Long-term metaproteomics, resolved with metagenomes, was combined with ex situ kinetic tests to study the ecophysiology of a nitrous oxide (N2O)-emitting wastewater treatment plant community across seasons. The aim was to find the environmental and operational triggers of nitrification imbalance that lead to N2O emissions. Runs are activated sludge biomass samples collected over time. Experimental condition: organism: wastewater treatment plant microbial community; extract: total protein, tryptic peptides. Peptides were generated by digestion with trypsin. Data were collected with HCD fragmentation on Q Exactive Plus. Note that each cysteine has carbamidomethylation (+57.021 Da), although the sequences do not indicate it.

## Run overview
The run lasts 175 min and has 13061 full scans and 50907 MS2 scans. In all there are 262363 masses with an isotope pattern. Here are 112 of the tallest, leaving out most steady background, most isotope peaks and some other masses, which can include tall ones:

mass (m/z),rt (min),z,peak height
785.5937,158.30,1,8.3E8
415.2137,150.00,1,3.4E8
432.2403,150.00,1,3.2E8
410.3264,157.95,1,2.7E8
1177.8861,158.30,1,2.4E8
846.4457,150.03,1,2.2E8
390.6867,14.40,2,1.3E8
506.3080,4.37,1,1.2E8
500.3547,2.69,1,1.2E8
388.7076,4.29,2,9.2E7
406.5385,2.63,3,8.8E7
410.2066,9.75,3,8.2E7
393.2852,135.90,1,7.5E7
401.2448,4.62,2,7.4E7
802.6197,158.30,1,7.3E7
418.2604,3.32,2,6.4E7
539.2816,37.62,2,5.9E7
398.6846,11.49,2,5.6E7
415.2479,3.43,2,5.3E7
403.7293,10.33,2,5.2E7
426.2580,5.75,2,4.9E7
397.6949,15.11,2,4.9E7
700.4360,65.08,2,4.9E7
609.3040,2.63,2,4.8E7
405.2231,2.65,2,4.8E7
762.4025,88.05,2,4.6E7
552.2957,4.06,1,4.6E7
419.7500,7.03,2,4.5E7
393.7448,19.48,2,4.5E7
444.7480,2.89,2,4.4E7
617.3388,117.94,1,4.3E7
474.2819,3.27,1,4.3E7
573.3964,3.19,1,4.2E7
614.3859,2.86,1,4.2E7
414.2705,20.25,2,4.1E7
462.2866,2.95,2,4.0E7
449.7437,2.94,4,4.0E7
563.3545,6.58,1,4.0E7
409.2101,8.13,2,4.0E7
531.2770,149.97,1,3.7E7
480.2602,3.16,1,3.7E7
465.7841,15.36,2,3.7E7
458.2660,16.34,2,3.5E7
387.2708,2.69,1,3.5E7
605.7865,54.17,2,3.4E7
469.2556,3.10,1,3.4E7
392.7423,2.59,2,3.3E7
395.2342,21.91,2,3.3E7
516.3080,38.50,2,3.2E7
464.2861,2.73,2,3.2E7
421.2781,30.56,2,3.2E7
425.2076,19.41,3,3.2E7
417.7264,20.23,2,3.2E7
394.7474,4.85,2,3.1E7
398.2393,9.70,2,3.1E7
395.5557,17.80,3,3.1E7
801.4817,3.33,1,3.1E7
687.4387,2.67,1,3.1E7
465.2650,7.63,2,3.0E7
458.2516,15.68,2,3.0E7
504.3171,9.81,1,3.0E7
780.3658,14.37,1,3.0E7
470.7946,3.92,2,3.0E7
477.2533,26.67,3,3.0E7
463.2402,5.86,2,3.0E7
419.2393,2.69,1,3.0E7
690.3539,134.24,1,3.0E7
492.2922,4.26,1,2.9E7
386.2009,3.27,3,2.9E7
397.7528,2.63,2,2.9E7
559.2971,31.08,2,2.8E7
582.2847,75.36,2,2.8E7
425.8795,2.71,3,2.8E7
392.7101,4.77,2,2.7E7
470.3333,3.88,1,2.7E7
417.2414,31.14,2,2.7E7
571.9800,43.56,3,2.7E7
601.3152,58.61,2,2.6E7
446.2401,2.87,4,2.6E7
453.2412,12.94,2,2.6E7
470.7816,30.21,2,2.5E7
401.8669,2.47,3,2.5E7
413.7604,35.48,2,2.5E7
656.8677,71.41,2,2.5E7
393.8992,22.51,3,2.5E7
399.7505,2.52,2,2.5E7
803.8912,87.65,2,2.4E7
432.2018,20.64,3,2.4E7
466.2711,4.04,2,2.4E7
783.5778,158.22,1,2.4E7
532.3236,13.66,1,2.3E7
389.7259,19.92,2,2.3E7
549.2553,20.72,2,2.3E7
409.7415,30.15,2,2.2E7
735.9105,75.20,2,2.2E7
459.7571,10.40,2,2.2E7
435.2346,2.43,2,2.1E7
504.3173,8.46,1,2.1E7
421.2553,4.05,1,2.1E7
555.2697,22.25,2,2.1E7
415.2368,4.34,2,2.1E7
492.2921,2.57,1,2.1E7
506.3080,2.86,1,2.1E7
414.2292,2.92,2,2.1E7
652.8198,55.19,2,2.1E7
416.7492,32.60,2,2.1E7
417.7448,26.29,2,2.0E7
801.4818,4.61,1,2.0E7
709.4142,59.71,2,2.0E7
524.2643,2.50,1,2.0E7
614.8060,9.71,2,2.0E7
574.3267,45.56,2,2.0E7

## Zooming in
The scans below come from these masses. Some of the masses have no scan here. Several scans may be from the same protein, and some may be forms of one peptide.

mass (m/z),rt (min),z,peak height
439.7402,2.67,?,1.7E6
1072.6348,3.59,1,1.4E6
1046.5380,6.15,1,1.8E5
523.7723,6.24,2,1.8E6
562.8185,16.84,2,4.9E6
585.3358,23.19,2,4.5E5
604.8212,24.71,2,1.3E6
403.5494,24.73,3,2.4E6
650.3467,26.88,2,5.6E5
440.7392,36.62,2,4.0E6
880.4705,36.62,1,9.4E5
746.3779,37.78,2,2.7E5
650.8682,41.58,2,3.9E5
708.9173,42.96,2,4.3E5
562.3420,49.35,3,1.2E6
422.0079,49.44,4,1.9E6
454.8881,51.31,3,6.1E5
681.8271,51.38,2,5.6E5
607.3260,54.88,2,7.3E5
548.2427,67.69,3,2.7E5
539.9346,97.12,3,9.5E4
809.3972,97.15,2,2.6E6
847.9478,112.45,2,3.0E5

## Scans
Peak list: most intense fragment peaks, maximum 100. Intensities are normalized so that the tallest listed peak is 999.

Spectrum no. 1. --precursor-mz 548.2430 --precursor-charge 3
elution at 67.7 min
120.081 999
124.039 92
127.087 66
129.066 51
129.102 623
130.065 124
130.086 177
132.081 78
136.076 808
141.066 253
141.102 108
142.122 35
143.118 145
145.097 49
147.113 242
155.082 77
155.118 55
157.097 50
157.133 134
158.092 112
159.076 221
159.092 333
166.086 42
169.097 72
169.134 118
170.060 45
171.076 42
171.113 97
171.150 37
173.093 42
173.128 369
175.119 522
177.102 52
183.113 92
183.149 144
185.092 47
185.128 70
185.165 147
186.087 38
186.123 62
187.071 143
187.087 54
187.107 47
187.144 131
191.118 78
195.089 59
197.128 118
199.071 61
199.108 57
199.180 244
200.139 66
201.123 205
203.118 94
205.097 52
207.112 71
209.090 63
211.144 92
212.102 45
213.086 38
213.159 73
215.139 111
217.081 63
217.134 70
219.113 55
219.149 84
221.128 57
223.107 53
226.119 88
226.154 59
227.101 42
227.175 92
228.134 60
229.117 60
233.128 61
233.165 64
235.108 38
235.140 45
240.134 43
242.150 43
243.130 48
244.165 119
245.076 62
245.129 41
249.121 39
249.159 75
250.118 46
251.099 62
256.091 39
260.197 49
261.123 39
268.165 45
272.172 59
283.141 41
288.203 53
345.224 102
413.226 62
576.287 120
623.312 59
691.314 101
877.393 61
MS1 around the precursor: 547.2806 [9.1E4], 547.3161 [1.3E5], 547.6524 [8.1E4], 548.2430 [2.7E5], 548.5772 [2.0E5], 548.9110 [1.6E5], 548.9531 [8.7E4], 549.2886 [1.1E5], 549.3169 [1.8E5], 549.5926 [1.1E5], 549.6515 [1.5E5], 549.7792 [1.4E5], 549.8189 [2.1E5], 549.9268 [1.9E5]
Call: GESLTDYWDYTHR [98%]
Peak assignments:
175.119,y1
413.226,y3
576.287,y4
691.314,y5
877.393,y6
187.071,b2
158.092,y1-17
256.091,b3-18
159.076,a2
136.076,imm Y
159.092,imm W

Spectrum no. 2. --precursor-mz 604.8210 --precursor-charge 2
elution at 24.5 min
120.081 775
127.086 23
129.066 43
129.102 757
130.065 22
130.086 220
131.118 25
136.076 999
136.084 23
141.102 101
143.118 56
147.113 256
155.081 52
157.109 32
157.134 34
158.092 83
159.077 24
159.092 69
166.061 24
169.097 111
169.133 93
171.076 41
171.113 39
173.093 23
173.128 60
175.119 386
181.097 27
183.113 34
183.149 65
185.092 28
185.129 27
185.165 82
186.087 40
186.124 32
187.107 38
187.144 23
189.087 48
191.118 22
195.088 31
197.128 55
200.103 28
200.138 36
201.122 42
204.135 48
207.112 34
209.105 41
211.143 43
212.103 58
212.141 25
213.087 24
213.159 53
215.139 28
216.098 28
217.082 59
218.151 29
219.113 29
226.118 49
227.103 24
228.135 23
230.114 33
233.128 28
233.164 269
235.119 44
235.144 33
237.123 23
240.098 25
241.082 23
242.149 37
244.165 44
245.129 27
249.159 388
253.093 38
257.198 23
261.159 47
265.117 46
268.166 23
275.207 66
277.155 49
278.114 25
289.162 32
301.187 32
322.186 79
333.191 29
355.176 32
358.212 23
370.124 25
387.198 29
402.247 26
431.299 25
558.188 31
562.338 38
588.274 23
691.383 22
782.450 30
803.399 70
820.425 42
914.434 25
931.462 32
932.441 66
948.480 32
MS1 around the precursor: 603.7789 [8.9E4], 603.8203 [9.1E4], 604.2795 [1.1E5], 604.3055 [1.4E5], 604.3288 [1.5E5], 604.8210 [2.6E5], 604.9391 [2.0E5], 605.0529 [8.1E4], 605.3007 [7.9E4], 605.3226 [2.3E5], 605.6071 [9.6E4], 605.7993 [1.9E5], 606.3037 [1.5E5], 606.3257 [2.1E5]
Call: FLQEEMGVKK [99%]
Peak assignments:
147.113,y1
275.207,y2
431.299,y4
562.338,y5
691.383,y6
820.425,y7
948.480,y8
261.159,b2
129.102,y1-18
130.086,y1-17
257.198,y2-18
803.399,y7-17
931.462,y8-17
233.164,a2
120.081,imm F

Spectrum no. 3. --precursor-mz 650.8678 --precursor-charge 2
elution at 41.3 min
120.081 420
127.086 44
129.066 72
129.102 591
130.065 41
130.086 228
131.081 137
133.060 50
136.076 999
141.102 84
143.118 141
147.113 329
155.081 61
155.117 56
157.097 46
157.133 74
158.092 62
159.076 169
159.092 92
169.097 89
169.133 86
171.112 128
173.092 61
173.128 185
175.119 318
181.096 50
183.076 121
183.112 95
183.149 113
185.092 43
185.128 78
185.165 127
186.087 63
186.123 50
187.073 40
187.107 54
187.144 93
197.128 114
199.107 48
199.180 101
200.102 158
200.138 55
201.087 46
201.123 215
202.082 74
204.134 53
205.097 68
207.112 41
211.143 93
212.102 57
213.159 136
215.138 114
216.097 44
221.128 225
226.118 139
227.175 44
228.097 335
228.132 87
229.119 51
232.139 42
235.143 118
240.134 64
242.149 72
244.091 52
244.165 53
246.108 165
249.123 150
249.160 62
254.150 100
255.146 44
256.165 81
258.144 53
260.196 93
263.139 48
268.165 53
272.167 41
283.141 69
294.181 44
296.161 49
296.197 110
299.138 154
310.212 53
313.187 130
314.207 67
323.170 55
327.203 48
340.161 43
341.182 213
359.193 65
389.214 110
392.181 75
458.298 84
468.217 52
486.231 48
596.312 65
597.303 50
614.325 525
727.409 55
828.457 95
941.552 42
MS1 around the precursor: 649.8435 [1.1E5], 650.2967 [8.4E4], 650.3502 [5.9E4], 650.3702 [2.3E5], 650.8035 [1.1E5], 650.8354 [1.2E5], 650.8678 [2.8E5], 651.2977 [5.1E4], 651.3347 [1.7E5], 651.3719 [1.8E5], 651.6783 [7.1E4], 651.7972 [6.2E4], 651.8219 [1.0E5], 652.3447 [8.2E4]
Call: SASLITIPQGGQK as its M+1 isotope [99%]
Peak assignments:
147.113,y1
389.214,y4
614.325,y6
727.409,y7
828.457,y8
159.076,b2
246.108,b3
359.193,b4
129.102,y1-18
130.086,y1-17
258.144,y2-17
597.303,y6-17
228.097,b3-18
341.182,b4-18
131.081,a2
283.141,int. PQG
296.197,int. SLI-18
314.207,int. SLI
340.161,int. PQGG
468.217,int. PQGGQ

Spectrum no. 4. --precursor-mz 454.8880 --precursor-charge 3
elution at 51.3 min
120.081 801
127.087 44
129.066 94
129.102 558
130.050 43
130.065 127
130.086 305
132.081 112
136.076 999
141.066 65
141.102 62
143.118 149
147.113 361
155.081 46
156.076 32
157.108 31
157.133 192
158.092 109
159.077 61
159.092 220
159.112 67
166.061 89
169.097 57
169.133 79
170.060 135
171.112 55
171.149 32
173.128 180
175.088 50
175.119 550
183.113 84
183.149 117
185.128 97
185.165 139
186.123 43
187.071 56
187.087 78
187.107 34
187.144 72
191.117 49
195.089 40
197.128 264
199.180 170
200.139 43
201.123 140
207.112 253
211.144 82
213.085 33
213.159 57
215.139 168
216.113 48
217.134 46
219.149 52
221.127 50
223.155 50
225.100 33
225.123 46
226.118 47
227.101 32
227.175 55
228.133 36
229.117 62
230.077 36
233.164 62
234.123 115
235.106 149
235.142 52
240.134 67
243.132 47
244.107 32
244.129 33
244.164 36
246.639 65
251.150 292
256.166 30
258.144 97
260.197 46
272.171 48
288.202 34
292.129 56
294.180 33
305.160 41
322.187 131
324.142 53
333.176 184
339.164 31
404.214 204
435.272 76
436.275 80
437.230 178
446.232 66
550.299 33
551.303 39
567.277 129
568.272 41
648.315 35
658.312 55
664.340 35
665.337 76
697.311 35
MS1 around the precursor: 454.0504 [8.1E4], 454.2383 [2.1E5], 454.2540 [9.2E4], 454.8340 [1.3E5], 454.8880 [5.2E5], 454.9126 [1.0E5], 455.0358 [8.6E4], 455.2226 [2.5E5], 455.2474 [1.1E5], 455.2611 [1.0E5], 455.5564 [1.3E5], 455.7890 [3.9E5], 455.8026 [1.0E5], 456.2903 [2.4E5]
Call: IHWMEVYAGEK [99%]
Peak assignments:
147.113,y1
333.176,y3
404.214,y4
567.277,y5
251.150,b2
437.230,b3
568.272,b4
697.311,b5
129.102,y1-18
130.086,y1-17
258.144,y2-18
223.155,a2
292.129,int. YAG
136.076,imm Y
159.092,imm W

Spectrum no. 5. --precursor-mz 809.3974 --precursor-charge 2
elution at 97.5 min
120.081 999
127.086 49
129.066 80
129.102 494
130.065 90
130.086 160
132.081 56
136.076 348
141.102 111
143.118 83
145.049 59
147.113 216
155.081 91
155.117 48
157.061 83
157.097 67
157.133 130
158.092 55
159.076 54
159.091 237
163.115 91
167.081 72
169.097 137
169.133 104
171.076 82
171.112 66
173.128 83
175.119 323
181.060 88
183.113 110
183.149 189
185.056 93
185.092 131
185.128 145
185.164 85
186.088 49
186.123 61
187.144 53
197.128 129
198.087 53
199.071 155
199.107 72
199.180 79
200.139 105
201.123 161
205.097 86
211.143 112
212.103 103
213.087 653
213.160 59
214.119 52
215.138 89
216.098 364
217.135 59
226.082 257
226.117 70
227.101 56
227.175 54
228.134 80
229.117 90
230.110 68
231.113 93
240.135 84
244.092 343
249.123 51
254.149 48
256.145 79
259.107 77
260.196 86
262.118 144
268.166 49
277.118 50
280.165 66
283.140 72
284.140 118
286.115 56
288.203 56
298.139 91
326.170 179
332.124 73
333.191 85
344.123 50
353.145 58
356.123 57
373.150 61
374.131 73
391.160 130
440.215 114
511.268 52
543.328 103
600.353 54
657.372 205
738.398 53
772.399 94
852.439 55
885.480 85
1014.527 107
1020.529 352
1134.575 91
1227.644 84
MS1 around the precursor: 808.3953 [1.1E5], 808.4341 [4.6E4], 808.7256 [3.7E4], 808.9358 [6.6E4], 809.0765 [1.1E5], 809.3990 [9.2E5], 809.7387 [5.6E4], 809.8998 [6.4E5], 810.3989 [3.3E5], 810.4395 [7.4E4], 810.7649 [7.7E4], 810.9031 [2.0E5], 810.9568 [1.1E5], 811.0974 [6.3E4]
Call: NEFGGVEIDGGPWLK [99%]
Peak assignments:
147.113,y1
260.196,y2
543.328,y4
600.353,y5
657.372,y6
772.399,y7
885.480,y8
1014.527,y9
1227.644,y12
244.092,b2
391.160,b3
129.102,y1-18
130.086,y1-17
226.082,b2-18
373.150,b3-18
374.131,b3-17
216.098,a2
212.103,int. GGP
214.119,int. GGV
262.118,int. FGG
120.081,imm F
159.091,imm W

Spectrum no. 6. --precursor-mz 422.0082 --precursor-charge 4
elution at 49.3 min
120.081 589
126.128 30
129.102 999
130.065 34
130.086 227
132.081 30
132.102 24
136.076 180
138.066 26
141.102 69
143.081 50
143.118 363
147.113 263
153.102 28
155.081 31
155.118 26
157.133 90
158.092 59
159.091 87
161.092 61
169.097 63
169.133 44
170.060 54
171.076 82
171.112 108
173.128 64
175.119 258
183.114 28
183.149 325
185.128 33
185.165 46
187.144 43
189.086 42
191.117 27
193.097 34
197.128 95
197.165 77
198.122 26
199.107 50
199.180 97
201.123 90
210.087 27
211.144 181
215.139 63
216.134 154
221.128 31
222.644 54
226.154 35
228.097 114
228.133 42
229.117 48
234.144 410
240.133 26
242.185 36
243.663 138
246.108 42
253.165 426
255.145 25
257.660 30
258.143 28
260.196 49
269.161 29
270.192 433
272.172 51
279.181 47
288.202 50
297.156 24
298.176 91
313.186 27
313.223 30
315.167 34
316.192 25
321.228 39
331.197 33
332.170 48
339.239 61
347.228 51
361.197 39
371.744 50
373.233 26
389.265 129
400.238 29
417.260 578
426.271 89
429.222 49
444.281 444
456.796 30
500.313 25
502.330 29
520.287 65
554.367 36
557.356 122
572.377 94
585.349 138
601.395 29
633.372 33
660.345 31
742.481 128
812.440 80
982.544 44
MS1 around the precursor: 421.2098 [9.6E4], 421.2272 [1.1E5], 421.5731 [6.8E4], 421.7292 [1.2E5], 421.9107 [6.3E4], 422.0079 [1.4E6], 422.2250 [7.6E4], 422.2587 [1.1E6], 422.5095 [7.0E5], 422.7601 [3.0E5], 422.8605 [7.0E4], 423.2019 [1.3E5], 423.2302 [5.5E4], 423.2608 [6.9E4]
Call: IRFPATSGIGIKPISK [99%]
Peak assignments:
147.113,y1
234.144,y2
347.228,y3
444.281,y4
222.644,y4^2
572.377,y5
742.481,y7
371.744,y7^2
456.796,y9^2
500.313,y10^2
270.192,b2
417.260,b3
257.660,b4^2
585.349,b5
129.102,y1-18
130.086,y1-17
216.134,y2-18
426.271,y4-18
554.367,y5-18
253.165,b2-17
400.238,b3-17
812.440,b8-18
982.544,b10-18
389.265,a3
557.356,a5
141.102,int. PA-28
143.118,int. GI-28
161.092,int. TS-28
169.097,int. PA
171.076,int. TS-18
171.112,int. GI
173.128,int. IS-28
183.114,int. IS-18
183.149,int. PI-28
189.086,int. TS
201.123,int. IS
211.144,int. PI
226.154,int. KP
228.097,int. TSG-18
228.133,int. GIG
240.133,int. SGI-18
242.185,int. IK
246.108,int. TSG
258.143,int. SGI
298.176,int. PIS
315.167,int. SGIG
339.239,int. IKP
120.081,imm F

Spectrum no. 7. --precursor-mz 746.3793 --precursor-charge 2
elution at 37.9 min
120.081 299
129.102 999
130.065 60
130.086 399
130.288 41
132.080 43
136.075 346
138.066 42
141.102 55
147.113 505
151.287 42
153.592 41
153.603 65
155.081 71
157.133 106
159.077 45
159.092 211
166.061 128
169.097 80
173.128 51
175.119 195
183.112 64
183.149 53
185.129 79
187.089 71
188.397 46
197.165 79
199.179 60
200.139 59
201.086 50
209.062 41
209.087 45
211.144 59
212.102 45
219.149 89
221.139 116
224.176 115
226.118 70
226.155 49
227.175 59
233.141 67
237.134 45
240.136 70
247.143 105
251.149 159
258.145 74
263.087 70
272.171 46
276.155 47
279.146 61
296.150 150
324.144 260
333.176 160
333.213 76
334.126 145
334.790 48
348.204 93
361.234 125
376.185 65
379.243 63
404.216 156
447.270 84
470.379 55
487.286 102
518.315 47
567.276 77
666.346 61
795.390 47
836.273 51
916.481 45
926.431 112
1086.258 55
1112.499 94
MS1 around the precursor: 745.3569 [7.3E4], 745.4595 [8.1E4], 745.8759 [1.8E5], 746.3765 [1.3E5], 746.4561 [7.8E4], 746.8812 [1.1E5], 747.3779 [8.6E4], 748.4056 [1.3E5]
Call: KIHWMEVYAGEK as its M+1 isotope [99%]
Peak assignments:
147.113,y1
276.155,y2
333.176,y3
404.216,y4
567.276,y5
666.346,y6
795.390,y7
926.431,y8
1112.499,y9
379.243,b3
129.102,y1-18
130.086,y1-17
258.145,y2-18
224.176,b2-18
361.234,b3-18
136.075,imm Y
159.092,imm W

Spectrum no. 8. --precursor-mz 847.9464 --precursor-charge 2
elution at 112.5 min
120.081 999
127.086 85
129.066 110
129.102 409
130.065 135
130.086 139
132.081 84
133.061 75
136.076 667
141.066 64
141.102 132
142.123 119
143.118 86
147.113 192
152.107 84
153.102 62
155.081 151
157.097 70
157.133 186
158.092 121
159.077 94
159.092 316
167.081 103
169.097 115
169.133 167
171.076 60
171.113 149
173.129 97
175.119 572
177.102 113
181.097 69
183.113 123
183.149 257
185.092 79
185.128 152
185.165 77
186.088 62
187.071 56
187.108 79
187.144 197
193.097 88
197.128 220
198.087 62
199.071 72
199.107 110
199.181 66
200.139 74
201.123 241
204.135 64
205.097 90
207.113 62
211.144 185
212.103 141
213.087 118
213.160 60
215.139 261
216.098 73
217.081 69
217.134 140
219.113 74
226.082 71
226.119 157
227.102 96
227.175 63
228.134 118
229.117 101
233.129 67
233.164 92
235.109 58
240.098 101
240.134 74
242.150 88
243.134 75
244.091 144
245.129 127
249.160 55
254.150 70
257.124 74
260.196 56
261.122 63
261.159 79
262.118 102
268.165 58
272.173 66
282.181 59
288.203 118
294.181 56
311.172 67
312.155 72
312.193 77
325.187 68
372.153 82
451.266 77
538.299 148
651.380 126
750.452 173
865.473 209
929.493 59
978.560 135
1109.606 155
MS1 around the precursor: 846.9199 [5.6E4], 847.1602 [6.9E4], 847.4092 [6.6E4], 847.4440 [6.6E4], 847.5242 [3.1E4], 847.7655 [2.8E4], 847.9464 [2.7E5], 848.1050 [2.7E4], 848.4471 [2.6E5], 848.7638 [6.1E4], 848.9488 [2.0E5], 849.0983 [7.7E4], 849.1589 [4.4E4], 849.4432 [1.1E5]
Call: LTDQQMLDVLSYIR [90%]
Peak assignments:
175.119,y1
288.203,y2
451.266,y3
538.299,y4
651.380,y5
750.452,y6
865.473,y7
978.560,y8
1109.606,y9
215.139,b2
158.092,y1-17
197.128,b2-18
312.155,b3-18
187.144,a2
372.153,int. DQQ
136.076,imm Y

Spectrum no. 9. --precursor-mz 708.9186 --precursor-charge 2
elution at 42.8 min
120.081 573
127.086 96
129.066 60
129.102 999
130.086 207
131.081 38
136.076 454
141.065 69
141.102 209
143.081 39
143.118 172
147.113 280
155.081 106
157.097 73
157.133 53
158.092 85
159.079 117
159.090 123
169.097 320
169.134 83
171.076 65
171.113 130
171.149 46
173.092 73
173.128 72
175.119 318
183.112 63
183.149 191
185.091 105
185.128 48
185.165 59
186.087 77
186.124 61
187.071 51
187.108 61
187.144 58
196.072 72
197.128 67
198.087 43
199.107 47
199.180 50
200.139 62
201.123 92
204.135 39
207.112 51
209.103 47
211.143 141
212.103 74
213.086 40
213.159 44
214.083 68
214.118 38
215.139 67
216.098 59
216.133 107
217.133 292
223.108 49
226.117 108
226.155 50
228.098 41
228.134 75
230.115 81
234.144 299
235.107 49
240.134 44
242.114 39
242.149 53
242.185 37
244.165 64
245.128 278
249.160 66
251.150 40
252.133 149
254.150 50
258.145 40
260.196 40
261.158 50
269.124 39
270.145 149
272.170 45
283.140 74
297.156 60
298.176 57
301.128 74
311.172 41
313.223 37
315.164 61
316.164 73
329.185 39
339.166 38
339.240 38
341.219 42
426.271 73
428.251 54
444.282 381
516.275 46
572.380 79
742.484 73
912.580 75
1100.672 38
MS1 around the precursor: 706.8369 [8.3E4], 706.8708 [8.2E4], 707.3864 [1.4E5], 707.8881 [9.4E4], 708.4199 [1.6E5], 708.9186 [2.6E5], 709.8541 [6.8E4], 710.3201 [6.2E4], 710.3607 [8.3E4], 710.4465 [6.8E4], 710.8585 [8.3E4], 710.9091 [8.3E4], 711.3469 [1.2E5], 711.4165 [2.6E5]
Call: FPATSGIGIKPISK as its M+1 isotope [99%]
Peak assignments:
147.113,y1
234.144,y2
444.282,y4
572.380,y5
742.484,y7
912.580,y9
1100.672,y11
245.128,b2
316.164,b3
129.102,y1-18
130.086,y1-17
216.133,y2-18
426.271,y4-18
217.133,a2
228.134,int. GIG
240.134,int. SGI-18
252.133,int. PAT-18
258.145,int. SGI
270.145,int. PAT
298.176,int. PIS
315.164,int. SGIG
339.240,int. IKP
341.219,int. GIGI
120.081,imm F

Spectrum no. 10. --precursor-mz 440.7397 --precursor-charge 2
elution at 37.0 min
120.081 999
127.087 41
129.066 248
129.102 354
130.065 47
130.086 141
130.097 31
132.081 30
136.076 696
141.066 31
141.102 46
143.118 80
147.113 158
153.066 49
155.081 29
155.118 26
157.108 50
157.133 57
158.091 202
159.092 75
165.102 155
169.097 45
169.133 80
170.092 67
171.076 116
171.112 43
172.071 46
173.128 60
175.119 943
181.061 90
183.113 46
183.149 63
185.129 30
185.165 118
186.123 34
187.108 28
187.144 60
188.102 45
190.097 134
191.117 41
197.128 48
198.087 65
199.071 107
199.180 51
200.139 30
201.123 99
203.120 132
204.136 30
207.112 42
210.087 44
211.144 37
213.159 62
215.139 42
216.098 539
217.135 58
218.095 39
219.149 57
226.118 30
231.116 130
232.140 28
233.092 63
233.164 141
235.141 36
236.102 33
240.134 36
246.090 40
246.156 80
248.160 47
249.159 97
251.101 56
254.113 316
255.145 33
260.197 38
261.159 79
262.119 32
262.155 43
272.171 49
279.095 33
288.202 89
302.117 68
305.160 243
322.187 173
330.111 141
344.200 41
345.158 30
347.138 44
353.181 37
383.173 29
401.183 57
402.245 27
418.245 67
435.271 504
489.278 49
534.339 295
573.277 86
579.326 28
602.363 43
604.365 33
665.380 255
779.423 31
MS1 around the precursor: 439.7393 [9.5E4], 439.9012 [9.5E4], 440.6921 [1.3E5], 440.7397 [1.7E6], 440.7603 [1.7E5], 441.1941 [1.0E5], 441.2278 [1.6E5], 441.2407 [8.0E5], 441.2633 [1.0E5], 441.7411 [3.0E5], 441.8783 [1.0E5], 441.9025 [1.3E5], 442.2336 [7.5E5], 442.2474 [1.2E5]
Call: TNMVIFR [95%]
Peak assignments:
175.119,y1
322.187,y2
435.271,y3
534.339,y4
665.380,y5
779.423,y6
216.098,b2
347.138,b3
157.108,y1-18
158.091,y1-17
305.160,y2-17
418.245,y3-17
198.087,b2-18
199.071,b2-17
330.111,b3-17
188.102,a2
185.165,int. VI-28
203.120,int. MV-28
213.159,int. VI
218.095,int. NM-28
231.116,int. MV
233.164,int. IF-28
246.090,int. NM
261.159,int. IF
344.200,int. MVI
345.158,int. NMV
120.081,imm F

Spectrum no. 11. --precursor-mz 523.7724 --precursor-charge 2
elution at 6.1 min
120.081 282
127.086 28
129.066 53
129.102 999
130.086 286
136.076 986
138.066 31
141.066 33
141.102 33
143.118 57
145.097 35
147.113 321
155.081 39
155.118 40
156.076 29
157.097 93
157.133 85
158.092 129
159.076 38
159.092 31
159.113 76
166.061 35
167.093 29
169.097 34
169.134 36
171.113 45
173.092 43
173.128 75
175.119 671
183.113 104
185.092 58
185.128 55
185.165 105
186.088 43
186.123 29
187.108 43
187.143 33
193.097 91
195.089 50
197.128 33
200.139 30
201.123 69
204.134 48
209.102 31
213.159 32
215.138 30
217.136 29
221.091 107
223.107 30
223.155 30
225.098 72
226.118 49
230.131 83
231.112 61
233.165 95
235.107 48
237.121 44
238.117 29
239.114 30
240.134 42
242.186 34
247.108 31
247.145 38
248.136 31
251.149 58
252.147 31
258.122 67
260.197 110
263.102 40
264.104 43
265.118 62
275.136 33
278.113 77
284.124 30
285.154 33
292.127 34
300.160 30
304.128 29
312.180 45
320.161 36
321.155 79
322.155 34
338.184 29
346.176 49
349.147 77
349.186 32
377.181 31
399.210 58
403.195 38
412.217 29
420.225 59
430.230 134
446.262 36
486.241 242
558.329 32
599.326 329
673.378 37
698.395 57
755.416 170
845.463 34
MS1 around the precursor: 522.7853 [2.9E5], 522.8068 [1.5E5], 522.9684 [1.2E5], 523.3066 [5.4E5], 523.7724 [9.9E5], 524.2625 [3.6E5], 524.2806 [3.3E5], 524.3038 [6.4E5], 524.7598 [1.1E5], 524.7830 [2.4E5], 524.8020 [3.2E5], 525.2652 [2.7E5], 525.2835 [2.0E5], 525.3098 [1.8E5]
Call: AGYGVISSHR [99%]
Peak assignments:
175.119,y1
312.180,y2
399.210,y3
486.241,y4
599.326,y5
698.395,y6
755.416,y7
129.066,b2
292.127,b3
349.147,b4
158.092,y1-17
321.155,a4
278.113,int. GYG
320.161,int. YGV
377.181,int. GYGV
136.076,imm Y

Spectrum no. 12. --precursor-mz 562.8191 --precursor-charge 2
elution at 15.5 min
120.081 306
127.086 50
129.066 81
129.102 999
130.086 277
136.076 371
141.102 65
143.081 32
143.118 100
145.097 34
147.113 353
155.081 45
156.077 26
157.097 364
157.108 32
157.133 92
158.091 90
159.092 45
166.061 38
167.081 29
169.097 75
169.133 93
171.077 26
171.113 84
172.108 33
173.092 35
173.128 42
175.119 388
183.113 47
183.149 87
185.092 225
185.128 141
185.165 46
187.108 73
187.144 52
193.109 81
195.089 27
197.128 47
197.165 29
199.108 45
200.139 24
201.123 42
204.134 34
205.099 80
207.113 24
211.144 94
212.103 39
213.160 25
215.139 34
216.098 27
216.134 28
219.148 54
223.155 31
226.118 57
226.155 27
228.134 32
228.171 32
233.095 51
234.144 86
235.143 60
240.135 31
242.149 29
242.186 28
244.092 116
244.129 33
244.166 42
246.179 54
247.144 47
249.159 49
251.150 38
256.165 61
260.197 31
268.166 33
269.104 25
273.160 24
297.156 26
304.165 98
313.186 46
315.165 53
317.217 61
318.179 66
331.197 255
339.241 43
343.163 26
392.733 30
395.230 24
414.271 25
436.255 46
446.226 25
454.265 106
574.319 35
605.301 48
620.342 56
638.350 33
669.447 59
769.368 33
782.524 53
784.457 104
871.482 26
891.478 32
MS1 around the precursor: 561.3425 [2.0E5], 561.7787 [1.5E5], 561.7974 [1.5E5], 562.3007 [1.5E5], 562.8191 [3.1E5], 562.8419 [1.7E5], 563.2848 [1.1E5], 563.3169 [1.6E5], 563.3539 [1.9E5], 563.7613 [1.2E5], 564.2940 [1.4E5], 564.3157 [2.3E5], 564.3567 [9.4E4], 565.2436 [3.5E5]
Call: GVPSPLKDPSK [99%]
Peak assignments:
147.113,y1
234.144,y2
331.197,y3
446.226,y4
574.319,y5
784.457,y7
392.733,y7^2
871.482,y8
157.097,b2
130.086,y1-17
216.134,y2-18
313.186,y3-18
129.102,a2
226.155,a3
339.241,int. PLK
395.230,int. PSPL
454.265,int. PLKD
638.350,int. PSPLKD

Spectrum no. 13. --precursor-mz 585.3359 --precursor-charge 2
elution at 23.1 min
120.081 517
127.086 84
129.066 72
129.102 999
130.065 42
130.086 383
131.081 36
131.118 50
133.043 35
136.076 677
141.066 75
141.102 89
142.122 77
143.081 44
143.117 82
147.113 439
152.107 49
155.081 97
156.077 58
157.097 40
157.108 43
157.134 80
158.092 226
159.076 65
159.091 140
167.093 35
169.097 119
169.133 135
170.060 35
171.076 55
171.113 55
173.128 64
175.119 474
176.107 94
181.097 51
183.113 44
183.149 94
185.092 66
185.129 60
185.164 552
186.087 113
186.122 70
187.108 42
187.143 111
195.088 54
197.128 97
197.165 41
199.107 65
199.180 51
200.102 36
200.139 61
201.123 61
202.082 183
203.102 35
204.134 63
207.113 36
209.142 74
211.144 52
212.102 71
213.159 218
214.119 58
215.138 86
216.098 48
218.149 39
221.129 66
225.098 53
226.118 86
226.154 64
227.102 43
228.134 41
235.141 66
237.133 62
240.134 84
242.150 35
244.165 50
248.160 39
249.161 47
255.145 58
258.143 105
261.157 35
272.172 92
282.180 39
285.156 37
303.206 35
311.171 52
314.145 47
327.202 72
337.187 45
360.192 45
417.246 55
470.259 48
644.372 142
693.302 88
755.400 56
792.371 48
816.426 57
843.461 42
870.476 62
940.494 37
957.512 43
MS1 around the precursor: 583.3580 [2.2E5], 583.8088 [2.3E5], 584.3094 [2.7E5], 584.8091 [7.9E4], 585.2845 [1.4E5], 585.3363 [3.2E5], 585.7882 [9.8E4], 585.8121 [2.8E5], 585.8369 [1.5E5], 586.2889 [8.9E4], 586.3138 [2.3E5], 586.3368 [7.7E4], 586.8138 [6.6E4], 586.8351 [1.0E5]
Call: LVNAQGGINGVK [98%]
Peak assignments:
147.113,y1
303.206,y3
417.246,y4
644.372,y7
843.461,y9
957.512,y10
213.159,b2
327.202,b3
129.102,y1-18
130.086,y1-17
755.400,y8-17
940.494,y10-17
185.164,a2
228.134,int. GGI
285.156,int. VNA
314.145,int. NAQ

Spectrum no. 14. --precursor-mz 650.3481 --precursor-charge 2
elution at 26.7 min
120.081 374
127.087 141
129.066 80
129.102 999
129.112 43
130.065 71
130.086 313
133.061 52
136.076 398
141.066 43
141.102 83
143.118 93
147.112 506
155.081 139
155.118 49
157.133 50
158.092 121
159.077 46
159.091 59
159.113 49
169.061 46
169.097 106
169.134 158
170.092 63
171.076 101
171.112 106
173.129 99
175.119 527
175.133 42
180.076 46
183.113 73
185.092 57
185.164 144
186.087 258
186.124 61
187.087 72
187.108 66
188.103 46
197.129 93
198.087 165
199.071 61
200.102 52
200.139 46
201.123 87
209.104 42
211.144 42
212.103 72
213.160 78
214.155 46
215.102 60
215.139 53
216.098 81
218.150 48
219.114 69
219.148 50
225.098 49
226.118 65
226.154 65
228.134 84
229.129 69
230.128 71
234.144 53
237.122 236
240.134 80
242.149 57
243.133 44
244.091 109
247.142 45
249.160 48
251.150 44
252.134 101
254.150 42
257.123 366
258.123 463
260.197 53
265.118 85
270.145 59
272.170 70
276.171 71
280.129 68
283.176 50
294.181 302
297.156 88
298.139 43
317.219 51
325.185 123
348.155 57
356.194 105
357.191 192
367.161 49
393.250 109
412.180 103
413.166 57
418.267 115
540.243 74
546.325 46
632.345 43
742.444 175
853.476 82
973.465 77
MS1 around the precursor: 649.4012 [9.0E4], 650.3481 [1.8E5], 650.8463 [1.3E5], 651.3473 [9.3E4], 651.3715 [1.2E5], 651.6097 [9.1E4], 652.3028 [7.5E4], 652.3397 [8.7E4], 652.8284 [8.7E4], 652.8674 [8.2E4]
Call: QSVDQPVQTGLK [99%]
Peak assignments:
147.112,y1
260.197,y2
317.219,y3
418.267,y4
546.325,y5
742.444,y7
216.098,b2
129.102,y1-18
130.086,y1-17
853.476,y8-17
198.087,b2-18
199.071,b2-17
297.156,b3-18
298.139,b3-17
412.180,b4-18
413.166,b4-17
540.243,b5-18
188.103,a2

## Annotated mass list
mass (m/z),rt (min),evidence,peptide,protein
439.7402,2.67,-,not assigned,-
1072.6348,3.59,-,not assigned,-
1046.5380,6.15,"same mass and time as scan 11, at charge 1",AGYGVISSHR,eno
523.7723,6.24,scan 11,AGYGVISSHR,eno
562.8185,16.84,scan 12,GVPSPLKDPSK,icd
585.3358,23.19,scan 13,LVNAQGGINGVK,ABC transporter permease (A0ABX1TXU4)
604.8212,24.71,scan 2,FLQEEMGVKK,icd
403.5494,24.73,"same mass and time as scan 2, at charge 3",FLQEEMGVKK,icd
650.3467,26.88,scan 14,QSVDQPVQTGLK,atpA
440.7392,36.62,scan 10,TNMVIFR,icd
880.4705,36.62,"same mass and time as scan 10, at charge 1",TNMVIFR,icd
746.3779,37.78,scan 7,KIHWMEVYAGEK as its M+1 isotope,icd
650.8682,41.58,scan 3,SASLITIPQGGQK as its M+1 isotope,icd
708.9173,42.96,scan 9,FPATSGIGIKPISK as its M+1 isotope,icd
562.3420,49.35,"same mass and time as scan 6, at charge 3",IRFPATSGIGIKPISK,icd
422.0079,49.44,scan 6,IRFPATSGIGIKPISK,icd
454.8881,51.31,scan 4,IHWMEVYAGEK,icd
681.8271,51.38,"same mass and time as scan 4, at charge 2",IHWMEVYAGEK,icd
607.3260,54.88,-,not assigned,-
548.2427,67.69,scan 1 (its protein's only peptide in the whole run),GESLTDYWDYTHR,ahcY (rests on one peptide)
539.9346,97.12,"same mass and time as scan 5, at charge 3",NEFGGVEIDGGPWLK,icd
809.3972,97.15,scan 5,NEFGGVEIDGGPWLK,icd
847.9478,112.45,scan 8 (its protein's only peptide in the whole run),LTDQQMLDVLSYIR,Cytochrome c domain-containing protein (A0ABN7LQ94) (rests on one peptide)

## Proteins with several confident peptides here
- Scans 2, 3, 4, 5, 6, 7, 9, 10 and 12: 9 peptides of Isocitrate dehydrogenase [NADP] (icd, A0A080LXJ8, Candidatus Accumulibacter). These scans cover residues 2-14, 60-71, 134-151, 176-201 and 249-263 of its 409 residues.